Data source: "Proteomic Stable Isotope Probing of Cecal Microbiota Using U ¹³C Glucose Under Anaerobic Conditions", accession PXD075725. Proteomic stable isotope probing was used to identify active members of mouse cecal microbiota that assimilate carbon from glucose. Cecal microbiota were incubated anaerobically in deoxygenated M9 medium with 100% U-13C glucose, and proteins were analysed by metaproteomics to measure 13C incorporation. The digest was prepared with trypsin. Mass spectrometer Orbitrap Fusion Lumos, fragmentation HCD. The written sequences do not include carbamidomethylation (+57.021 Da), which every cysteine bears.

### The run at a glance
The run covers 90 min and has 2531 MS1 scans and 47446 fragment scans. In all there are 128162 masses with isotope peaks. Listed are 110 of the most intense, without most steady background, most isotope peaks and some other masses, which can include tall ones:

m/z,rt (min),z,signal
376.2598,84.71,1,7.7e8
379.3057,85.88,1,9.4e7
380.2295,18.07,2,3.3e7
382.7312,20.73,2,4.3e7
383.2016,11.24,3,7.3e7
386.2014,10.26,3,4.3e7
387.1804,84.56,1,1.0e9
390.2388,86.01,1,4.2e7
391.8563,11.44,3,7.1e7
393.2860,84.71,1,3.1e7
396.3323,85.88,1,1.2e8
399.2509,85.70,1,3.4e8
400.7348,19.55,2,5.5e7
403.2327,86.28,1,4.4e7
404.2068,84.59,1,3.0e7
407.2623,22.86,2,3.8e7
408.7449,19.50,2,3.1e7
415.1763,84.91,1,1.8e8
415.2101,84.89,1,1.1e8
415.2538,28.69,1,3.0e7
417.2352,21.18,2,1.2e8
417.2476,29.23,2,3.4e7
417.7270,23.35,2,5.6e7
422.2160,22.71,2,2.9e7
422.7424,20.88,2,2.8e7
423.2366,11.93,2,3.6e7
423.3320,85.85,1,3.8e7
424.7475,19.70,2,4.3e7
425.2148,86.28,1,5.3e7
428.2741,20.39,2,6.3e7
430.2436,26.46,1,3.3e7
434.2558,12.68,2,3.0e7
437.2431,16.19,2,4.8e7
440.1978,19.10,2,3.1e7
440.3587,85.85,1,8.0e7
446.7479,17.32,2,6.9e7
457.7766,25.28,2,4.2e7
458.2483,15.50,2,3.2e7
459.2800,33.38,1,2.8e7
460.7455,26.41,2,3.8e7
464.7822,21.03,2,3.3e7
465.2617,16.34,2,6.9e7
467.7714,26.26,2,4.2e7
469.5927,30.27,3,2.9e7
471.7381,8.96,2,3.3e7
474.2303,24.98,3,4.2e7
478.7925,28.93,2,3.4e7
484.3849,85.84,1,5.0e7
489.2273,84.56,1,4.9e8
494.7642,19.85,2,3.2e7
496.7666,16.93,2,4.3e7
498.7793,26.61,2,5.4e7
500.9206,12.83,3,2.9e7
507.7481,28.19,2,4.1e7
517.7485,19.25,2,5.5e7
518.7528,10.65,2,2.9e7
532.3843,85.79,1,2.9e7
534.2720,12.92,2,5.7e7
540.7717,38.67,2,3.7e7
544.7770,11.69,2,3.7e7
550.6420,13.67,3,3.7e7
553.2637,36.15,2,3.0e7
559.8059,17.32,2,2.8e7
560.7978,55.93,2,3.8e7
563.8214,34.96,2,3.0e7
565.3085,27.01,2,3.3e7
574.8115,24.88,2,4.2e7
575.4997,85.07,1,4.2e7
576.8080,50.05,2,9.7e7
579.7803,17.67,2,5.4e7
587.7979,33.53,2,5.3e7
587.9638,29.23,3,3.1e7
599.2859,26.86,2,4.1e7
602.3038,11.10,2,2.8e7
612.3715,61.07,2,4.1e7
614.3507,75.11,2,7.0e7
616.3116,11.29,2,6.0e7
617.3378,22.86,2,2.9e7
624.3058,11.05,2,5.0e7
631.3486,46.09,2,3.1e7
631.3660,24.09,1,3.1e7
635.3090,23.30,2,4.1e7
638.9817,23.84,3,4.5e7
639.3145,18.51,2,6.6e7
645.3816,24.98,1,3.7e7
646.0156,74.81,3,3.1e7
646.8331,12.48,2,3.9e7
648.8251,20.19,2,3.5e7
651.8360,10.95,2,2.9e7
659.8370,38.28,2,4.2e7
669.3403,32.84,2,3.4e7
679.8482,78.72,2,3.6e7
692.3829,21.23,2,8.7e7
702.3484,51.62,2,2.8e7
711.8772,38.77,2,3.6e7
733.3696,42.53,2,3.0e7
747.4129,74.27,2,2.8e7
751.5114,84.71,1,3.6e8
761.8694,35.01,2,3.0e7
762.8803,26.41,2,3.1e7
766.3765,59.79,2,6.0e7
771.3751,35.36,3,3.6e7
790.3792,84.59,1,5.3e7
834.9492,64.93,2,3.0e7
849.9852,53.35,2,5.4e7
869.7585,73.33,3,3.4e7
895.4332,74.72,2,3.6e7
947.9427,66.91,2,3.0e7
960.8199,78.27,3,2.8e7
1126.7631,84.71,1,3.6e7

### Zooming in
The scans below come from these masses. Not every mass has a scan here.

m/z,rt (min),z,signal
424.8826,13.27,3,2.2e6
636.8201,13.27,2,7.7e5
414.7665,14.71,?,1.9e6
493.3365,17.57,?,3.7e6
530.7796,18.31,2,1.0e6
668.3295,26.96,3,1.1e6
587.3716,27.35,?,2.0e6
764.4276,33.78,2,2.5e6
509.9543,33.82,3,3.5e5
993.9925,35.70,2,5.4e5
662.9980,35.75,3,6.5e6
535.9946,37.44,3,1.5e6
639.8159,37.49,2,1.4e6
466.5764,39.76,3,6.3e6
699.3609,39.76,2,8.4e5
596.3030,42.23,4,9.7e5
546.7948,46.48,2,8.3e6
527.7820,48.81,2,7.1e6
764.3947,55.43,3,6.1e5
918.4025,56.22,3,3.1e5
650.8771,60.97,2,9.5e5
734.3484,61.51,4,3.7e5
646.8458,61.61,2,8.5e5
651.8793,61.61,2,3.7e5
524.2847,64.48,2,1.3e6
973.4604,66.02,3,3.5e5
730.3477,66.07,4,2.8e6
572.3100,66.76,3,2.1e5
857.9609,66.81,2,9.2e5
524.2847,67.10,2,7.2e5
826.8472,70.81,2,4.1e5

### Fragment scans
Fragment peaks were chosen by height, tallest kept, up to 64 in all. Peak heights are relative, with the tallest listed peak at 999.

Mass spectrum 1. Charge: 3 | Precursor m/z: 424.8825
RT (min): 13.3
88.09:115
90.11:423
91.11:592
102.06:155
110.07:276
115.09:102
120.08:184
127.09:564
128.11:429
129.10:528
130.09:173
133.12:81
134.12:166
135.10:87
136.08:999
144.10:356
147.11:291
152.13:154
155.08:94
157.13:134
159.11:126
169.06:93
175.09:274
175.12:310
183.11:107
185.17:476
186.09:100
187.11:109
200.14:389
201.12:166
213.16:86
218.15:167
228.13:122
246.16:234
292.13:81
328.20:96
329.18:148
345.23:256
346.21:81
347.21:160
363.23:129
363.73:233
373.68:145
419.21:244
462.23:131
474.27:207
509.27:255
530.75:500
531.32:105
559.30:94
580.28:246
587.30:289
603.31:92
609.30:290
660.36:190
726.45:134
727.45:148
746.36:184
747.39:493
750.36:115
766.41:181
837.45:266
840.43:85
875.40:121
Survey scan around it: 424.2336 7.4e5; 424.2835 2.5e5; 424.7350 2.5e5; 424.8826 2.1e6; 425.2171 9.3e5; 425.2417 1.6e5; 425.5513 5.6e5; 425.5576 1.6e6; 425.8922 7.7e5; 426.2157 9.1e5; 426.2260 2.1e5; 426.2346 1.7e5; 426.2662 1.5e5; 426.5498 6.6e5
Potential peptides:
* IVGQEHFDTAR [0.99]
What each peak is: 175.12 (y1 +R) | 246.16 (y2 +A) | 347.21 (y3 +T) | 462.23 (y4 +D) | 609.30 (y5 +F) | 746.36 (y6 +H) | 373.68 (y6^2) | 875.40 (y7 +E) | 530.75 (y9^2 +GQ) | 580.28 (y10^2 +V) | 213.16 (b2 +IV) | 509.27 (b5-H2O) | 185.17 (a2) | 419.21 (precursor-NH3^3) | 102.06 (imm(E)) | 110.07 (imm(H)) | 120.08 (imm(F))

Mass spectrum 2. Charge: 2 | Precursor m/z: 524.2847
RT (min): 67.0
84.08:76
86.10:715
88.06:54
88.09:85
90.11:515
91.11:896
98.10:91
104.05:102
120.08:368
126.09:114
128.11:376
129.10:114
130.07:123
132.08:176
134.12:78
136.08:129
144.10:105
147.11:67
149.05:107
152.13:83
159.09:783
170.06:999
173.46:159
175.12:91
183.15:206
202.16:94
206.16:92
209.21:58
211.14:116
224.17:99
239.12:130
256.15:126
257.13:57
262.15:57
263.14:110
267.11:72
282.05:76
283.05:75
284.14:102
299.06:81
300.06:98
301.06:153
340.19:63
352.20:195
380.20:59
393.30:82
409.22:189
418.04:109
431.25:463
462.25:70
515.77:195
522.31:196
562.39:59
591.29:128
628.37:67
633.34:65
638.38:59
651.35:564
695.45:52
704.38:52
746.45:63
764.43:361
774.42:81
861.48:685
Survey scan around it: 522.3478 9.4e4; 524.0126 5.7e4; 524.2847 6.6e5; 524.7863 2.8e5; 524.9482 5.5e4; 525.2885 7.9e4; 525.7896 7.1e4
Potential peptides:
* WPIEIFSR [0.70]
* WPIELFSR [0.25]
What each peak is, taking the likeliest candidate: 175.12 (y1 +R) | 262.15 (y2 +S) | 409.22 (y3 +F) | 522.31 (y4 +I) | 651.35 (y5 +E) | 764.43 (y6 +I) | 861.48 (y7 +P) | 431.25 (y7^2) | 284.14 (b2 +WP) | 633.34 (y5-H2O) | 256.15 (a2) | 515.77 (precursor-NH3^2) | 183.15 (int PI-CO) | 211.14 (int PI) | 340.19 (int PIE) | 86.10 (imm(L/I)) | 120.08 (imm(F)) | 159.09 (imm(W))

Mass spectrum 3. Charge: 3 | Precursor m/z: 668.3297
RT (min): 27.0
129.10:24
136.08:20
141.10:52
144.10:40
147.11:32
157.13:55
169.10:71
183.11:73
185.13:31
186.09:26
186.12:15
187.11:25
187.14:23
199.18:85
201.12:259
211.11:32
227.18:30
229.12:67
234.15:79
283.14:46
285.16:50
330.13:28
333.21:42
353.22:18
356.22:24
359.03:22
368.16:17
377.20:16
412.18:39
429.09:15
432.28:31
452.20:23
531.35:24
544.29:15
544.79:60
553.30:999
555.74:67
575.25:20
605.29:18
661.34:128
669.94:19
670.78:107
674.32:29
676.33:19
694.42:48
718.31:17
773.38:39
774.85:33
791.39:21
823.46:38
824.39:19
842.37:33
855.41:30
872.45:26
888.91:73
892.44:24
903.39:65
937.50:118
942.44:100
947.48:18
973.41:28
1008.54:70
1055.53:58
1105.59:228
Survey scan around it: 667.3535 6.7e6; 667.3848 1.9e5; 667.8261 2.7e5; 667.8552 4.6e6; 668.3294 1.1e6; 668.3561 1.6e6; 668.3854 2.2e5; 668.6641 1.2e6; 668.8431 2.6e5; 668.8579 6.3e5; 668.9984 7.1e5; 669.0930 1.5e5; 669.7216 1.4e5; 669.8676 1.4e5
Potential peptides:
* LIEVIQGENTPDEM[+15.9949]RDK [0.90]
What each peak is: 147.11 (y1 +K) | 283.14 (y4^2 +M[+15.9949]RD) | 718.31 (y12^2) | 774.85 (y13^2 +I) | 824.39 (y14^2 +V) | 888.91 (y15^2 +E) | 227.18 (b2 +LI) | 356.22 (b3 +E) | 129.10 (y1-H2O) | 199.18 (a2)

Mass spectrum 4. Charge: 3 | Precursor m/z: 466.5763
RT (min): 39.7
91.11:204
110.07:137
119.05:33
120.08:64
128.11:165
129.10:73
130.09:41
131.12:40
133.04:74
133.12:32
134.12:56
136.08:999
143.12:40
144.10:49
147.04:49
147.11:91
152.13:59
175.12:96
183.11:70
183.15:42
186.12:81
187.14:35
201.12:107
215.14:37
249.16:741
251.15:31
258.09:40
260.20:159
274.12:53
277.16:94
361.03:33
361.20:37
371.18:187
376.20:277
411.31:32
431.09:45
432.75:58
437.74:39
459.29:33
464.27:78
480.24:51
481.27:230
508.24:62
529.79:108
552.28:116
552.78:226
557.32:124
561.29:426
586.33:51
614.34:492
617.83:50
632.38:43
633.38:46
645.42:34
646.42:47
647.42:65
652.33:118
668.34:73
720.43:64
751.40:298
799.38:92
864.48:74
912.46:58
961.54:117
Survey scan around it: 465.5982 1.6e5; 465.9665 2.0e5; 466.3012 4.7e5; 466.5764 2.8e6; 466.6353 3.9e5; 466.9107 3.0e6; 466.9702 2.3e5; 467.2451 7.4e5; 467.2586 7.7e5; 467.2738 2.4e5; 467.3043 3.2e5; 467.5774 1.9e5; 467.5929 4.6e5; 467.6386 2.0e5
Potential peptides:
* YICPLHGPVWR [0.99]
What each peak is: 175.12 (y1 +R) | 361.20 (y2 +W) | 557.32 (y4 +PV) | 614.34 (y5 +G) | 751.40 (y6 +H) | 376.20 (y6^2) | 864.48 (y7 +L) | 432.75 (y7^2) | 961.54 (y8 +P) | 481.27 (y8^2) | 561.29 (y9^2 +C) | 617.83 (y10^2 +I) | 277.16 (b2 +YI) | 552.78 (y9-NH3^2) | 249.16 (a2) | 251.15 (int LH) | 258.09 (int CP) | 274.12 (int IC) | 371.18 (int ICP) | 508.24 (int CPLH) | 110.07 (imm(H)) | 133.04 (imm(C(cam))) | 136.08 (imm(Y))

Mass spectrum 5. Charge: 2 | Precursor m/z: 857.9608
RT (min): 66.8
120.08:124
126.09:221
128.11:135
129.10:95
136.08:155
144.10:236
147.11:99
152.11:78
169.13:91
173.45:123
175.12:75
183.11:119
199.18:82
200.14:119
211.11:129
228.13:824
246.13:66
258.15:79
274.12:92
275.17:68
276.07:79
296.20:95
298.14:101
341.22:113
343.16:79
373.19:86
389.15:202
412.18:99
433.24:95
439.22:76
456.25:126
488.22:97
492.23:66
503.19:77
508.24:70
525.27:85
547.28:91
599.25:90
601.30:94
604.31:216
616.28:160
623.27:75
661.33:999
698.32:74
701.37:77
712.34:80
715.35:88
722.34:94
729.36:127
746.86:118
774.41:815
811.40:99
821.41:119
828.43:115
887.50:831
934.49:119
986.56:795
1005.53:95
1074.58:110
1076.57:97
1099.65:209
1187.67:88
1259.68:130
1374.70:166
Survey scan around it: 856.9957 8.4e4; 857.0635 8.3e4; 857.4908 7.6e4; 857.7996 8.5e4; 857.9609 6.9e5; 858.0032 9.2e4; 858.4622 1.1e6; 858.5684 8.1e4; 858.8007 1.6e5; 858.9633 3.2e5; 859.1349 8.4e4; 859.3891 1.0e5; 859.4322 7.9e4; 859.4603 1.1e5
Potential peptides:
* LNLDCIVILGGNGTQK [0.99]
What each peak is: 147.11 (y1 +K) | 275.17 (y2 +Q) | 433.24 (y4 +GT) | 547.28 (y5 +N) | 604.31 (y6 +G) | 661.33 (y7 +G) | 774.41 (y8 +L) | 887.50 (y9 +I) | 986.56 (y10 +V) | 1099.65 (y11 +I) | 1259.68 (y12 +C) | 1374.70 (y13 +D) | 228.13 (b2 +LN) | 341.22 (b3 +L) | 456.25 (b4 +D) | 616.28 (b5 +C) | 729.36 (b6 +I) | 828.43 (b7 +V) | 129.10 (y1-H2O) | 258.15 (y2-NH3) | 211.11 (b2-NH3) | 439.22 (b4-NH3) | 599.25 (b5-NH3) | 712.34 (b6-NH3) | 811.40 (b7-NH3) | 200.14 (a2) | 701.37 (a6) | 246.13 (int CI-CO) | 274.12 (int CI) | 276.07 (int DC) | 343.16 (int NLD) | 373.19 (int CIV) | 389.15 (int LDC) | 488.22 (int DCIV) | 503.19 (int NLDC)

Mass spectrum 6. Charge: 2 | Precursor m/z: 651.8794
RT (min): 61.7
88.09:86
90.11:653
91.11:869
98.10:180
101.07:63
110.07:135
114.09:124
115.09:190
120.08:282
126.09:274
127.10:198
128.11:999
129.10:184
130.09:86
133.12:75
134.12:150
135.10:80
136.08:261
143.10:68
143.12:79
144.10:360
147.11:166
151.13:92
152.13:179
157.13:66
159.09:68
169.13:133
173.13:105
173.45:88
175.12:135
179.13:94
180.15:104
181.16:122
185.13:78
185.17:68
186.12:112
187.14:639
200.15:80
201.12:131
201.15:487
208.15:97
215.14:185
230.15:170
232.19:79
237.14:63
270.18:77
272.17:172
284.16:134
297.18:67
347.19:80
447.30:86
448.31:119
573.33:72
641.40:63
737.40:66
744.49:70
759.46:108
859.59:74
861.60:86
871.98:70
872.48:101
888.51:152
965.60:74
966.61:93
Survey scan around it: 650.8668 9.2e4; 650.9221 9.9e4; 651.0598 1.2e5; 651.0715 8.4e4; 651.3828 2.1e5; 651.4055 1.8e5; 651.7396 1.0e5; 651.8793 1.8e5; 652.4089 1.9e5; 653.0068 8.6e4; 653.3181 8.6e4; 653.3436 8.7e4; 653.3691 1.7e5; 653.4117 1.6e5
Potential peptides:
* LSTLESILVAEK [0.90]
What each peak is: 147.11 (y1 +K) | 347.19 (y3 +AE) | 759.46 (y7) | 888.51 (y8 +E) | 201.12 (b2 +LS) | 129.10 (y1-H2O) | 130.09 (y1-NH3) | 284.16 (b3-H2O) | 173.13 (a2)

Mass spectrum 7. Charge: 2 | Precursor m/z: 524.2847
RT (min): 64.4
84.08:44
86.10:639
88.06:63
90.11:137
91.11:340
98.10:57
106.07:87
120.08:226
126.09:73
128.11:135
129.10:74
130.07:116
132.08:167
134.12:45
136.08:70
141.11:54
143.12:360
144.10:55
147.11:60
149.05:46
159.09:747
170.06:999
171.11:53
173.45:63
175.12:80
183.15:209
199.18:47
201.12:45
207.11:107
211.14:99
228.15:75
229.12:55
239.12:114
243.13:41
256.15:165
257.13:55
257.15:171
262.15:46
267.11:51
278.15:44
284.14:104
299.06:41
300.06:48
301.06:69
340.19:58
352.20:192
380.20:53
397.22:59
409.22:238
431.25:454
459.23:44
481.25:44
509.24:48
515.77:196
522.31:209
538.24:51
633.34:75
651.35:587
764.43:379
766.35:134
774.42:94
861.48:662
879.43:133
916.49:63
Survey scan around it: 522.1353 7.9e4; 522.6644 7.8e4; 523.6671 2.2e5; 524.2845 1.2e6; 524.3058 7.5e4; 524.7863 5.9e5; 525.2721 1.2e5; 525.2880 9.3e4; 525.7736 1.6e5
Potential peptides:
* WPIEIFSR [0.70]
* WPIELFSR [0.25]
What each peak is, taking the likeliest candidate: 175.12 (y1 +R) | 262.15 (y2 +S) | 409.22 (y3 +F) | 522.31 (y4 +I) | 651.35 (y5 +E) | 764.43 (y6 +I) | 861.48 (y7 +P) | 431.25 (y7^2) | 284.14 (b2 +WP) | 397.22 (b3 +I) | 633.34 (y5-H2O) | 256.15 (a2) | 515.77 (precursor-NH3^2) | 183.15 (int PI-CO) | 211.14 (int PI) | 243.13 (int IE) | 340.19 (int PIE) | 86.10 (imm(L/I)) | 120.08 (imm(F)) | 159.09 (imm(W))

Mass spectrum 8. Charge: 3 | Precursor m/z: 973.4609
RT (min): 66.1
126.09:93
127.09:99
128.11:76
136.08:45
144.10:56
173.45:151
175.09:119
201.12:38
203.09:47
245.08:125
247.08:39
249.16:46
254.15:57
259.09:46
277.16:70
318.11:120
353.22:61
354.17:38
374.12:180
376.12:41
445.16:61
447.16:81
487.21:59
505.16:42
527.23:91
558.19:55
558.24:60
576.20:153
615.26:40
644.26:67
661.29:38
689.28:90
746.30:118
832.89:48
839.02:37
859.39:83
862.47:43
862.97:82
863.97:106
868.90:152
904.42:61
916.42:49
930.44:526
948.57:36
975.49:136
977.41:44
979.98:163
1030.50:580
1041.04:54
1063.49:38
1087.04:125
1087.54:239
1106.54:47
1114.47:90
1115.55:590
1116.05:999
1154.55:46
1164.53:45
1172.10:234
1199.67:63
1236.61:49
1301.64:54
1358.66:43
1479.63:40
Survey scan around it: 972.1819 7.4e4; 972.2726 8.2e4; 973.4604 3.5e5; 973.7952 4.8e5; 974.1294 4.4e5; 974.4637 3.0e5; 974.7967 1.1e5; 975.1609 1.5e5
Potential peptides:
* AMDEELGITVPVALHLDHGTYEGCYK [0.99]
What each peak is: 527.23 (y4) | 977.41 (y8) | 1114.47 (y9 +H) | 1479.63 (y12 +HLD) | 930.44 (y16^2) | 979.98 (y17^2 +V) | 1030.50 (y18^2 +T) | 1087.04 (y19^2 +I) | 1115.55 (y20^2 +G) | 1172.10 (y21^2 +L) | 1236.61 (y22^2 +E) | 1358.66 (y24^2 +DE) | 203.09 (b2 +AM) | 318.11 (b3 +D) | 447.16 (b4 +E) | 576.20 (b5 +E) | 689.28 (b6 +L) | 746.30 (b7 +G) | 859.39 (b8 +I) | 1106.54 (y20-H2O^2) | 558.19 (b5-H2O) | 175.09 (a2) | 661.29 (a6) | 201.12 (int TV) | 245.08 (int DE) | 247.08 (int MD) | 259.09 (int EE) | 374.12 (int DEE) | 376.12 (int MDE) | 487.21 (int DEEL) | 505.16 (int MDEE) | 136.08 (imm(Y)) | 1087.54 (y19^2+i) | 1116.05 (y20^2+i)

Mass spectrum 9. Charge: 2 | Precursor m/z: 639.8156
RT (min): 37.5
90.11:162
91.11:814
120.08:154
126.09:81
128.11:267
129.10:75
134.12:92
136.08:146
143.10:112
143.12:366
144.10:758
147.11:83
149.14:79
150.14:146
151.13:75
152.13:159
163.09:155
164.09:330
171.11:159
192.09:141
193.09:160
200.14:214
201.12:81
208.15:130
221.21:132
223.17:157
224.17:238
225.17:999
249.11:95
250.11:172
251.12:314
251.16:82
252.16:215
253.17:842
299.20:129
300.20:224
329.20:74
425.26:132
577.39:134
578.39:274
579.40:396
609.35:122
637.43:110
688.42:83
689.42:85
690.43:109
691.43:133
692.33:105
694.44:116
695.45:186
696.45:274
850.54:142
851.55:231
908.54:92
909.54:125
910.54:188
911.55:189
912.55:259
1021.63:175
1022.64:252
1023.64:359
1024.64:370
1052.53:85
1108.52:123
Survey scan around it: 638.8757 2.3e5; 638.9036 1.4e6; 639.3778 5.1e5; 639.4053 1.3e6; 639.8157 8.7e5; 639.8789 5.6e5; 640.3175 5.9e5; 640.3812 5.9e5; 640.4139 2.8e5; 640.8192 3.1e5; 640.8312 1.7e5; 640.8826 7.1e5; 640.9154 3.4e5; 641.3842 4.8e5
Potential peptides:
* AVTDTVDIMDAK [0.90]
What each peak is: 147.11 (y1 +K) | 692.33 (y6) | 1108.52 (y10) | 171.11 (b2 +AV) | 129.10 (y1-H2O) | 200.14 (y2-H2O) | 201.12 (y2-NH3) | 143.12 (a2)

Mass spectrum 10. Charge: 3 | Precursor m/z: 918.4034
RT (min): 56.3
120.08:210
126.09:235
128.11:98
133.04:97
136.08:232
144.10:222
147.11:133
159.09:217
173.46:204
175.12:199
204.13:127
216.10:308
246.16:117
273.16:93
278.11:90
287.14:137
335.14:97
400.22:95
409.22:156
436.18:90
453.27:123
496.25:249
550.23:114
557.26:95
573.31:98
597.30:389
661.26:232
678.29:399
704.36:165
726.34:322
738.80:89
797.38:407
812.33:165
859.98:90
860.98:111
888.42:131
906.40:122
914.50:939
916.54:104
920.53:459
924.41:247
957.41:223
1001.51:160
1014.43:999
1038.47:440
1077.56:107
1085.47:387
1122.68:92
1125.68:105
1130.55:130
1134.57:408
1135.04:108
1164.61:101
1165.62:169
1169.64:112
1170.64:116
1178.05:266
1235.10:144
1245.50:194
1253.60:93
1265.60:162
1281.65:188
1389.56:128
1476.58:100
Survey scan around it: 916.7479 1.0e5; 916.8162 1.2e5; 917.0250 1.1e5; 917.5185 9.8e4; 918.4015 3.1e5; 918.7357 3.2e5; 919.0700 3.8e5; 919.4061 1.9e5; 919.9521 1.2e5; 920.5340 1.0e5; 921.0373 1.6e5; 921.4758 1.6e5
Potential peptides:
* GSQYNQPLLEFSGSCAGCAETSYAR [0.99]
What each peak is: 175.12 (y1 +R) | 246.16 (y2 +A) | 409.22 (y3 +Y) | 496.25 (y4 +S) | 597.30 (y5 +T) | 726.34 (y6 +E) | 797.38 (y7 +A) | 957.41 (y8 +C) | 1014.43 (y9 +G) | 1085.47 (y10 +A) | 1245.50 (y11 +C) | 1389.56 (y13 +GS) | 1476.58 (y14 +S) | 738.80 (y14^2) | 812.33 (y15^2 +F) | 1038.47 (y19^2) | 436.18 (b4) | 550.23 (b5 +N) | 678.29 (b6 +Q) | 888.42 (b8 +PL) | 1001.51 (b9 +L) | 1130.55 (b10 +E) | 661.26 (b6-NH3) | 216.10 (int SQ) | 278.11 (int YN) | 453.27 (int PLLE) | 120.08 (imm(F)) | 133.04 (imm(C(cam))) | 136.08 (imm(Y))

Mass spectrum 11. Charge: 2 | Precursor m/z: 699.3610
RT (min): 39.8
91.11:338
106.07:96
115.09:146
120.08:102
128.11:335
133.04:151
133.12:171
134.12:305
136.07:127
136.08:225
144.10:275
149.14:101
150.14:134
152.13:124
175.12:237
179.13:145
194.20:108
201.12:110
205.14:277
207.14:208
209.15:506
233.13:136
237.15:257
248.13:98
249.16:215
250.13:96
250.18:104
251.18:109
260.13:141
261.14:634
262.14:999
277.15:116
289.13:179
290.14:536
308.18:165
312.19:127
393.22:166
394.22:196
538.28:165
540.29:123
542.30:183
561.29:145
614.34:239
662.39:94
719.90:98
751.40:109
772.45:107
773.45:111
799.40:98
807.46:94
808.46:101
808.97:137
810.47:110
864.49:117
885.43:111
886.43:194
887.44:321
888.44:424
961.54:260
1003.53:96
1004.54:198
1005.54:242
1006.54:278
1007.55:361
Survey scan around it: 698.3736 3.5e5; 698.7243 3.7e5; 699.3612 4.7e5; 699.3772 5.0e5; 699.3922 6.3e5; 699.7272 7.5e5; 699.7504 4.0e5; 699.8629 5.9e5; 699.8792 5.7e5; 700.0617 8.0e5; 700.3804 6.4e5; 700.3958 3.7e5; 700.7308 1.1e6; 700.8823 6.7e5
The same neutral mass as scan 4, at another charge and at about the same time. Recurring here: scan 4's b2, y1, y5, y6, y7, y8 and y9^2.
Potential peptides:
* YICPLHGPVWR [0.90]
What each peak is: 175.12 (y1 +R) | 614.34 (y5) | 751.40 (y6 +H) | 864.49 (y7 +L) | 961.54 (y8 +P) | 561.29 (y9^2 +C) | 277.15 (b2 +YI) | 540.29 (y4-NH3) | 249.16 (a2) | 133.04 (imm(C(cam))) | 136.08 (imm(Y))

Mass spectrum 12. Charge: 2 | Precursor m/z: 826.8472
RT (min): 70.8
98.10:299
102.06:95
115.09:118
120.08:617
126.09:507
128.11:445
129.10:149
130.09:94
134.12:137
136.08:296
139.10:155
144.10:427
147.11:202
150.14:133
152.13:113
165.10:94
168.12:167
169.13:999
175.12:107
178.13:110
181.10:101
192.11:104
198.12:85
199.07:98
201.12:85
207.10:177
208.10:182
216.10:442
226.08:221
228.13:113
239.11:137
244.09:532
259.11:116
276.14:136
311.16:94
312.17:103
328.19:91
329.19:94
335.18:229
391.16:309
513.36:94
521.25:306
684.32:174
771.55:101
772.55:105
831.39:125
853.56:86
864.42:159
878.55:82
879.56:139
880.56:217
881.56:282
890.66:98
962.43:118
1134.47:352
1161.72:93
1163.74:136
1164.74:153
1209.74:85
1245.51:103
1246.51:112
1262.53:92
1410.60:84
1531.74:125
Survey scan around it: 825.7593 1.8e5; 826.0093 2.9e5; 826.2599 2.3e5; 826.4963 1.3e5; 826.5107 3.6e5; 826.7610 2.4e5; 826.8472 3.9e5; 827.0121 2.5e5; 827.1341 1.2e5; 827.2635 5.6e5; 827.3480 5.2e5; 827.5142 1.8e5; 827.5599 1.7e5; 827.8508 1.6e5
Potential peptides:
* NEFQGDMFYWGMK [0.99]
What each peak is: 147.11 (y1 +K) | 335.18 (y3 +GM) | 521.25 (y4 +W) | 684.32 (y5 +Y) | 831.39 (y6 +F) | 962.43 (y7 +M) | 1134.47 (y9 +GD) | 1262.53 (y10 +Q) | 244.09 (b2 +NE) | 391.16 (b3 +F) | 129.10 (y1-H2O) | 130.09 (y1-NH3) | 1245.51 (y10-NH3) | 226.08 (b2-H2O) | 216.10 (a2) | 102.06 (imm(E)) | 120.08 (imm(F)) | 136.08 (imm(Y)) | 1246.51 (y10-NH3+i)

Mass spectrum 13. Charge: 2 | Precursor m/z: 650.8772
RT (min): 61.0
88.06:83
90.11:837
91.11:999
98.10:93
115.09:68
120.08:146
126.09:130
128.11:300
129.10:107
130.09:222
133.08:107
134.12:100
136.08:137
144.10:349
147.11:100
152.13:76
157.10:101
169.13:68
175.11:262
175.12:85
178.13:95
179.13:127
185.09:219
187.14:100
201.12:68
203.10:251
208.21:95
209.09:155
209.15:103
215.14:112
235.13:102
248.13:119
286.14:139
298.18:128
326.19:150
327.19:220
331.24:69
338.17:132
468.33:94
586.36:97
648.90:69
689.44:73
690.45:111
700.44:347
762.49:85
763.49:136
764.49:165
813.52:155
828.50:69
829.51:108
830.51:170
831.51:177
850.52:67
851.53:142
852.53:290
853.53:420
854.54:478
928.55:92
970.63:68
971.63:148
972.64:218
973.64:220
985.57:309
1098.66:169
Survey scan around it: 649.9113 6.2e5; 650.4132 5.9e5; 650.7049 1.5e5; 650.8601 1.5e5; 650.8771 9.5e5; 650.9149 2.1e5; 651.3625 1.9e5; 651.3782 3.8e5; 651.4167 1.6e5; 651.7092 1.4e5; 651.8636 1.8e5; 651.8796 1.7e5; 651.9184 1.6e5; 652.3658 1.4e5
Potential peptides:
* TTLGDLGALQALK [0.99]
What each peak is: 147.11 (y1 +K) | 331.24 (y3 +AL) | 700.44 (y7) | 813.52 (y8 +L) | 928.55 (y9 +D) | 985.57 (y10 +G) | 1098.66 (y11 +L) | 203.10 (b2 +TT) | 129.10 (y1-H2O) | 130.09 (y1-NH3) | 185.09 (b2-H2O) | 298.18 (b3-H2O) | 175.11 (a2) | 286.14 (int LGD)

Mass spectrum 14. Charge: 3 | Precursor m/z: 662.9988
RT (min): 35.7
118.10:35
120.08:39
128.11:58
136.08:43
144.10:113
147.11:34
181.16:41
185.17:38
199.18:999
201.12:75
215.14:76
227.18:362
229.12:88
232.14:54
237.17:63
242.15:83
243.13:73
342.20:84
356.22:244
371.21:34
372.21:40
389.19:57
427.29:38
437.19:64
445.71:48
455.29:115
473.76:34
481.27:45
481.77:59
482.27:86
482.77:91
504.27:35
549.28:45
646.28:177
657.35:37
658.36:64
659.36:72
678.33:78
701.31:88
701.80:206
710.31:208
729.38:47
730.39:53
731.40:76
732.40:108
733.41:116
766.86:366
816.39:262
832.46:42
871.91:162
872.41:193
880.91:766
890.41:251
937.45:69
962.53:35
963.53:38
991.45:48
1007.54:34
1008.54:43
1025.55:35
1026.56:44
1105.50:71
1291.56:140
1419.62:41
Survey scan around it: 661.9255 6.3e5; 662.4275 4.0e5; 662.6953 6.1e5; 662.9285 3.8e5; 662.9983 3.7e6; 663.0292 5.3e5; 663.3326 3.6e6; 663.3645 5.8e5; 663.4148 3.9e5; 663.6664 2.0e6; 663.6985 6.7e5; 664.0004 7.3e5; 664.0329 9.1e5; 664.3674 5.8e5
Compared with scan 3, this peptide measures about 15.99 Da lighter. Shared peaks include that scan's b2, b3 and y1. Moved by the same mass, divided by the ion's charge: scan 3's y12^2 to 710.31, y13^2 to 766.86, y14^2 to 816.39, y15^2 to 880.91.
Potential peptides:
* LIEVIQGENTPDEMRDK [0.99]
What each peak is: 147.11 (y1 +K) | 549.28 (y4 +MRD) | 678.33 (y5 +E) | 890.41 (y7 +PD) | 445.71 (y7^2) | 991.45 (y8 +T) | 1105.50 (y9 +N) | 1291.56 (y11 +GE) | 646.28 (y11^2) | 1419.62 (y12 +Q) | 710.31 (y12^2) | 766.86 (y13^2 +I) | 816.39 (y14^2 +V) | 880.91 (y15^2 +E) | 937.45 (y16^2 +I) | 227.18 (b2 +LI) | 356.22 (b3 +E) | 455.29 (b4 +V) | 701.31 (y12-H2O^2) | 701.80 (y12-NH3^2) | 871.91 (y15-H2O^2) | 199.18 (a2) | 427.29 (a4) | 201.12 (int EV-CO) | 215.14 (int IE-CO) | 229.12 (int EV) | 242.15 (int IQ) | 243.13 (int IE) | 342.20 (int IEV) | 872.41 (y15-H2O^2+i)

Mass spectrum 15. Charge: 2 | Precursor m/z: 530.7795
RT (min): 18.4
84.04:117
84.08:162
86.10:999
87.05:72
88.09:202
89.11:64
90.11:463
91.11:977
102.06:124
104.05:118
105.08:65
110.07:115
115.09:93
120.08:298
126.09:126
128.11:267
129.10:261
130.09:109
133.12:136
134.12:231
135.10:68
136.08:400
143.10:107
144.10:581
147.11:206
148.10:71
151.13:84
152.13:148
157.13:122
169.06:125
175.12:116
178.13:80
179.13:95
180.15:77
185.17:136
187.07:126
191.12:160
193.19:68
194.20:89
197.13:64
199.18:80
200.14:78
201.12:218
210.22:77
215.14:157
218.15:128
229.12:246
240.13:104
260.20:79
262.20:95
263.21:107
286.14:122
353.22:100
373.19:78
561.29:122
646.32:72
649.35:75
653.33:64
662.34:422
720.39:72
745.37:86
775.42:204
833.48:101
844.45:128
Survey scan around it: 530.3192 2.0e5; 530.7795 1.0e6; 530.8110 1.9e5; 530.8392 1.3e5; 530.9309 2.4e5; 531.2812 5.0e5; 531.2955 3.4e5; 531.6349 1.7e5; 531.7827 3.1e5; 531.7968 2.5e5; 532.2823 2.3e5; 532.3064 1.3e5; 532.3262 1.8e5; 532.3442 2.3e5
Potential peptides:
* EGVITVDEAK [0.99]
What each peak is: 147.11 (y1 +K) | 218.15 (y2 +A) | 561.29 (y5 +VDE) | 662.34 (y6 +T) | 775.42 (y7 +I) | 187.07 (b2 +EG) | 286.14 (b3 +V) | 129.10 (y1-H2O) | 130.09 (y1-NH3) | 200.14 (y2-H2O) | 201.12 (y2-NH3) | 169.06 (b2-H2O) | 102.06 (a1) | 84.04 (imm(E-H2O)) | 84.08 (imm(K-NH3)) | 86.10 (imm(L/I))

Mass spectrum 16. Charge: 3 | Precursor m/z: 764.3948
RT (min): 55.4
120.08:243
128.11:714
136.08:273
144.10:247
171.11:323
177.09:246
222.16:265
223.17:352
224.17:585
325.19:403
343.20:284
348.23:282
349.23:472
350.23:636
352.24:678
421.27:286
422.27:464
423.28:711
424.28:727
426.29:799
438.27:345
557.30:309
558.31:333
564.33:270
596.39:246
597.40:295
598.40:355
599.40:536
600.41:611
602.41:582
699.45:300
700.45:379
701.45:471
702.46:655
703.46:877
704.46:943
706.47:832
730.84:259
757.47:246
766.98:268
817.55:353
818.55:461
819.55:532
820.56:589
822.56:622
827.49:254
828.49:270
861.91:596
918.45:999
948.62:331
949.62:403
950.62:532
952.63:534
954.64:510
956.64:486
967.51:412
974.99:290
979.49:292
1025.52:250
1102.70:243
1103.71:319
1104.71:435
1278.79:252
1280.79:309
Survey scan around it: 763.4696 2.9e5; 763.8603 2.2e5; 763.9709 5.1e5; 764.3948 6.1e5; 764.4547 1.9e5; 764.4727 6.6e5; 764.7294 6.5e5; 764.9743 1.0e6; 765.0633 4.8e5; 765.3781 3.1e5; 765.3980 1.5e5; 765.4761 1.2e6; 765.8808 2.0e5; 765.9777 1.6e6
Potential peptides:
* LGATIIYVTHDQTEAMTLGTR [0.90]
What each peak is: 979.49 (y9) | 730.84 (y13^2) | 861.91 (y15^2 +YV) | 918.45 (y16^2 +I) | 974.99 (y17^2 +I) | 1025.52 (y18^2 +T) | 171.11 (b2 +LG) | 343.20 (b4 +AT) | 325.19 (b4-H2O) | 438.27 (b5-H2O) | 136.08 (imm(Y))

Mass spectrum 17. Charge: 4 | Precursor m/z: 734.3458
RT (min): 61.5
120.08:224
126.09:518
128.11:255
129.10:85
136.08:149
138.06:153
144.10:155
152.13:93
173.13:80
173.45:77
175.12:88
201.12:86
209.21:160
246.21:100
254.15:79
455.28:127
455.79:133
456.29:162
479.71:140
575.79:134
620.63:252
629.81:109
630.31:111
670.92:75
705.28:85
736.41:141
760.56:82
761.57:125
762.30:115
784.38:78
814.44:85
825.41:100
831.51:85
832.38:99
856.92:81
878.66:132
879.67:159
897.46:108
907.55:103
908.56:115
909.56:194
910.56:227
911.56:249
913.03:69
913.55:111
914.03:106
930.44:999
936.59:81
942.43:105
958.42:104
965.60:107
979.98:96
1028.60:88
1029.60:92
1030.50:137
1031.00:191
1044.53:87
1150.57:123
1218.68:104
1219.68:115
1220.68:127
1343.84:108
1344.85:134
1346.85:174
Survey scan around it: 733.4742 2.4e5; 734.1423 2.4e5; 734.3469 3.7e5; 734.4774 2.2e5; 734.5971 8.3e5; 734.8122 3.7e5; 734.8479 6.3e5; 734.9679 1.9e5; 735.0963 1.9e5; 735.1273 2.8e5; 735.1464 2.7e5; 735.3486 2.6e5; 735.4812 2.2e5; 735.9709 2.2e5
Relative to scan 8, the neutral mass is about 15.99 Da heavier. Recurring here: that scan's y16^2, y17^2 and y18^2. Shifted by that mass: that scan's b6 to 705.28, b7 to 762.30.
Potential peptides:
* AM[+15.9949]DEELGITVPVALHLDHGTYEGCYK [0.60]
What each peak is: 832.38 (y14^2) | 930.44 (y16^2 +PV) | 620.63 (y16^3) | 979.98 (y17^2 +V) | 1030.50 (y18^2 +T) | 705.28 (b6) | 762.30 (b7 +G) | 129.10 (y1-H2O) | 958.42 (b9-H2O) | 136.08 (imm(Y)) | 1031.00 (y18^2+i)

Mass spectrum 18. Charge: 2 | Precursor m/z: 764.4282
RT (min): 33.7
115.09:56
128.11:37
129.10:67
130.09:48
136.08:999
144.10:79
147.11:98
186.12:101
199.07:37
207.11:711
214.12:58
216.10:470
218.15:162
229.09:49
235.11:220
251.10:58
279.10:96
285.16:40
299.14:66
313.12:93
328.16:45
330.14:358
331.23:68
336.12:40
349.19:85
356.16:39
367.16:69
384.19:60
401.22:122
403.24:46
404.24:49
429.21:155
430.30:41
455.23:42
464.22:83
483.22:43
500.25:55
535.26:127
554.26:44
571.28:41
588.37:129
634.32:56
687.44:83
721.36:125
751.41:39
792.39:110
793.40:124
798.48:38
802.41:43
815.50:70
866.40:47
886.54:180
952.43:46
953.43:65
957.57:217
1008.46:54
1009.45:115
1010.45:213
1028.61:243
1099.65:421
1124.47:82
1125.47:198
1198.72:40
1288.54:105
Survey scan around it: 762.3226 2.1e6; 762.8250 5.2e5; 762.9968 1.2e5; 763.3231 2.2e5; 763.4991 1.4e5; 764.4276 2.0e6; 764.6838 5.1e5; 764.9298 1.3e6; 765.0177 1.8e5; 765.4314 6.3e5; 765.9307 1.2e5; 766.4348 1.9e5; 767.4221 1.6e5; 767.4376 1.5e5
Potential peptides:
* TNNVAAAAQVGTVIAK [0.99]
What each peak is: 147.11 (y1 +K) | 218.15 (y2 +A) | 331.23 (y3 +I) | 430.30 (y4 +V) | 588.37 (y6 +GT) | 687.44 (y7 +V) | 815.50 (y8 +Q) | 886.54 (y9 +A) | 957.57 (y10 +A) | 1028.61 (y11 +A) | 1099.65 (y12 +A) | 1198.72 (y13 +V) | 216.10 (b2 +TN) | 330.14 (b3 +N) | 429.21 (b4 +V) | 500.25 (b5 +A) | 571.28 (b6 +A) | 129.10 (y1-H2O) | 130.09 (y1-NH3) | 798.48 (y8-NH3) | 199.07 (b2-NH3) | 313.12 (b3-NH3) | 483.22 (b5-NH3) | 554.26 (b6-NH3) | 401.22 (a4) | 214.12 (int AAA) | 285.16 (int NVA) | 328.16 (int NNV)

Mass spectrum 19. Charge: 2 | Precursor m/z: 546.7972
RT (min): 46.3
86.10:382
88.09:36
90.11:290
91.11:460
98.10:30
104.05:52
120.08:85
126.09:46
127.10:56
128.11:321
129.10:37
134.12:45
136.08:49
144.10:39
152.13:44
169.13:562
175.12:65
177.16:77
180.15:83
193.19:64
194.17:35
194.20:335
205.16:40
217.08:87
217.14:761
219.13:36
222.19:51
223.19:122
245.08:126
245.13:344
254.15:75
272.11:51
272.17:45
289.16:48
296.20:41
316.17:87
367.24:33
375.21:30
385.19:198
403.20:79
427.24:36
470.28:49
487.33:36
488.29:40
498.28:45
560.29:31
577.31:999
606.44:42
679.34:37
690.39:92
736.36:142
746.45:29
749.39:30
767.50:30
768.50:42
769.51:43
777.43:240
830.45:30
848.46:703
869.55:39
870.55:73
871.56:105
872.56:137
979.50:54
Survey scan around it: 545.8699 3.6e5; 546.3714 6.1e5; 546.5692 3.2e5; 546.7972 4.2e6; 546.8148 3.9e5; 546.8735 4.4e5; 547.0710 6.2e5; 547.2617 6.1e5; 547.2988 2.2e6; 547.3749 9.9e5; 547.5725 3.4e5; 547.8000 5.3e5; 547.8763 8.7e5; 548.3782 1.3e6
Potential peptides:
* LMASIPFASR [0.99]
What each peak is: 175.12 (y1 +R) | 577.31 (y5) | 289.16 (y5^2) | 690.39 (y6 +I) | 777.43 (y7 +S) | 848.46 (y8 +A) | 979.50 (y9 +M) | 245.13 (b2 +LM) | 316.17 (b3 +A) | 403.20 (b4 +S) | 560.29 (y5-NH3) | 830.45 (y8-H2O) | 385.19 (b4-H2O) | 498.28 (b5-H2O) | 217.14 (a2) | 375.21 (a4) | 86.10 (imm(L/I)) | 104.05 (imm(M)) | 120.08 (imm(F))

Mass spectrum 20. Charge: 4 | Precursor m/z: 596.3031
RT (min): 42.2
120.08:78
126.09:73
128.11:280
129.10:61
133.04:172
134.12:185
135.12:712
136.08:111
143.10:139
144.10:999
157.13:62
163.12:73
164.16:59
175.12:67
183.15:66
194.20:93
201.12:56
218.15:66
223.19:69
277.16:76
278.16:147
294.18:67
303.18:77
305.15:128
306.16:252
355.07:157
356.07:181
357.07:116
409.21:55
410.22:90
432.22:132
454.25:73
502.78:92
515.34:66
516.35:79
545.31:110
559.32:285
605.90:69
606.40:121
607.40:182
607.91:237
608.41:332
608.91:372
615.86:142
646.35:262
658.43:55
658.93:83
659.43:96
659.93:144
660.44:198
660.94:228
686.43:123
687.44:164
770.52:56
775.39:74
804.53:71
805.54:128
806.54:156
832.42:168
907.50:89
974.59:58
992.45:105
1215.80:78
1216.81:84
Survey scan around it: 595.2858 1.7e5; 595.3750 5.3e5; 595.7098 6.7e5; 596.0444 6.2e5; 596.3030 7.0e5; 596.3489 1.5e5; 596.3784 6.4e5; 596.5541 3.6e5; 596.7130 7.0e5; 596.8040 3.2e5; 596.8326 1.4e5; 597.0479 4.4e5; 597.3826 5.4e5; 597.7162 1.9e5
Potential peptides: none found

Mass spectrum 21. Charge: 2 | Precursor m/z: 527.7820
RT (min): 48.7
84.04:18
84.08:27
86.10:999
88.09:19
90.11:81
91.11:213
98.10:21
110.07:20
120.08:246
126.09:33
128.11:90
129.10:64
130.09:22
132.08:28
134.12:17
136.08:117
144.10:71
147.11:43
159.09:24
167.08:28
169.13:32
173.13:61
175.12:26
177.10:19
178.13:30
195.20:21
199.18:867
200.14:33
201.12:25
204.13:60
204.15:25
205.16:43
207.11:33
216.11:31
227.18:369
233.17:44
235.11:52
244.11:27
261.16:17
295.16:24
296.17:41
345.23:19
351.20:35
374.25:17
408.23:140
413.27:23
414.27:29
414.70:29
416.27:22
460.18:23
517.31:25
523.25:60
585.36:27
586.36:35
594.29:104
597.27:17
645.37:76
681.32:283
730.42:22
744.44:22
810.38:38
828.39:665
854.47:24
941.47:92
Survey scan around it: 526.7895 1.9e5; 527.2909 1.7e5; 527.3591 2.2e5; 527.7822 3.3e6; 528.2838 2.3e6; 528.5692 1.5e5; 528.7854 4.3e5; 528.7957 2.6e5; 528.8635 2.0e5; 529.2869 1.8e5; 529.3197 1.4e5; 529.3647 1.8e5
Potential peptides:
* ILFSADGFGK [0.99]
What each peak is: 147.11 (y1 +K) | 204.13 (y2 +G) | 351.20 (y3 +F) | 408.23 (y4 +G) | 523.25 (y5 +D) | 594.29 (y6 +A) | 681.32 (y7 +S) | 828.39 (y8 +F) | 414.70 (y8^2) | 941.47 (y9 +L) | 227.18 (b2 +IL) | 374.25 (b3 +F) | 129.10 (y1-H2O) | 130.09 (y1-NH3) | 810.38 (y8-H2O) | 199.18 (a2) | 207.11 (int FS-CO) | 233.17 (int LF-CO) | 235.11 (int FS) | 261.16 (int LF) | 84.08 (imm(K-NH3)) | 86.10 (imm(L/I)) | 120.08 (imm(F))

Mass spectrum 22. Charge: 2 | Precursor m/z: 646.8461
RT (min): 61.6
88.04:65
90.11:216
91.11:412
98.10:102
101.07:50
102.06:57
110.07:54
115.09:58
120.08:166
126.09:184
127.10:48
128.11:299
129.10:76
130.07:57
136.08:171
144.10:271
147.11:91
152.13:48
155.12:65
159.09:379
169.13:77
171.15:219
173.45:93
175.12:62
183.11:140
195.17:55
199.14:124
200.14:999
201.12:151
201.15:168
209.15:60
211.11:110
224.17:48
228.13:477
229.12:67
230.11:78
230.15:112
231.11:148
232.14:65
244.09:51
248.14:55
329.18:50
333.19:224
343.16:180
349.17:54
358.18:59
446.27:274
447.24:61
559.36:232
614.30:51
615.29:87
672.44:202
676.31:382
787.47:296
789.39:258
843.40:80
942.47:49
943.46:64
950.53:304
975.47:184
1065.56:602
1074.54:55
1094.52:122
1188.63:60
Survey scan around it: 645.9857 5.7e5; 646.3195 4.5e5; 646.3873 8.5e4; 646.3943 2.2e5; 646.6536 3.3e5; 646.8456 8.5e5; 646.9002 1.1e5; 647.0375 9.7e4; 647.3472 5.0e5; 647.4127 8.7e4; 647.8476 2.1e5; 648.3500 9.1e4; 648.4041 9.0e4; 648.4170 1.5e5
Potential peptides:
* NIDYDLIITGR [0.70]
* NLDYDLIITGR [0.25]
What each peak is, taking the likeliest candidate: 175.12 (y1 +R) | 232.14 (y2 +G) | 333.19 (y3 +T) | 446.27 (y4 +I) | 559.36 (y5 +I) | 672.44 (y6 +L) | 787.47 (y7 +D) | 950.53 (y8 +Y) | 1065.56 (y9 +D) | 228.13 (b2 +NI) | 343.16 (b3 +D) | 211.11 (b2-NH3) | 200.14 (a2) | 201.12 (int ID-CO) | 229.12 (int ID) | 88.04 (imm(D)) | 136.08 (imm(Y))

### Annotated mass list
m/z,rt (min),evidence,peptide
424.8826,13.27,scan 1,IVGQEHFDTAR
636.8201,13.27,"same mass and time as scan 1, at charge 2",IVGQEHFDTAR
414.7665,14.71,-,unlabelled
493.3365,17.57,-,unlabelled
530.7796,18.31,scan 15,EGVITVDEAK
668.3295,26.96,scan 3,LIEVIQGENTPDEM[+15.9949]RDK
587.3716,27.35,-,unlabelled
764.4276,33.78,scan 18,TNNVAAAAQVGTVIAK
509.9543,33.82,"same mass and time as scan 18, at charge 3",TNNVAAAAQVGTVIAK
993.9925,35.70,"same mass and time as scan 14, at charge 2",LIEVIQGENTPDEMRDK
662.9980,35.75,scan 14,LIEVIQGENTPDEMRDK
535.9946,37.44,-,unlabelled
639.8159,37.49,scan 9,AVTDTVDIMDAK
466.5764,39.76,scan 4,YICPLHGPVWR
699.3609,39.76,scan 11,YICPLHGPVWR
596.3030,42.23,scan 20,unlabelled
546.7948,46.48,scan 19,LMASIPFASR
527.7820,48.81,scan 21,ILFSADGFGK
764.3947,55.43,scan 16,LGATIIYVTHDQTEAMTLGTR
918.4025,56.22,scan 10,GSQYNQPLLEFSGSCAGCAETSYAR
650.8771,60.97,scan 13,TTLGDLGALQALK
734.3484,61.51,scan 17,AM[+15.9949]DEELGITVPVALHLDHGTYEGCYK (uncertain)
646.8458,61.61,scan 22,NIDYDLIITGR (I or L uncertain)
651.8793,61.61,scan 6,LSTLESILVAEK
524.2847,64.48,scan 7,WPIEIFSR (I or L uncertain)
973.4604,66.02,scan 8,AMDEELGITVPVALHLDHGTYEGCYK
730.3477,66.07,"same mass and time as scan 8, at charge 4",AMDEELGITVPVALHLDHGTYEGCYK
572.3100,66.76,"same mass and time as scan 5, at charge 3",LNLDCIVILGGNGTQK
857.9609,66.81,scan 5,LNLDCIVILGGNGTQK
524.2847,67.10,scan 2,WPIEIFSR (I or L uncertain)
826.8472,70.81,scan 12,NEFQGDMFYWGMK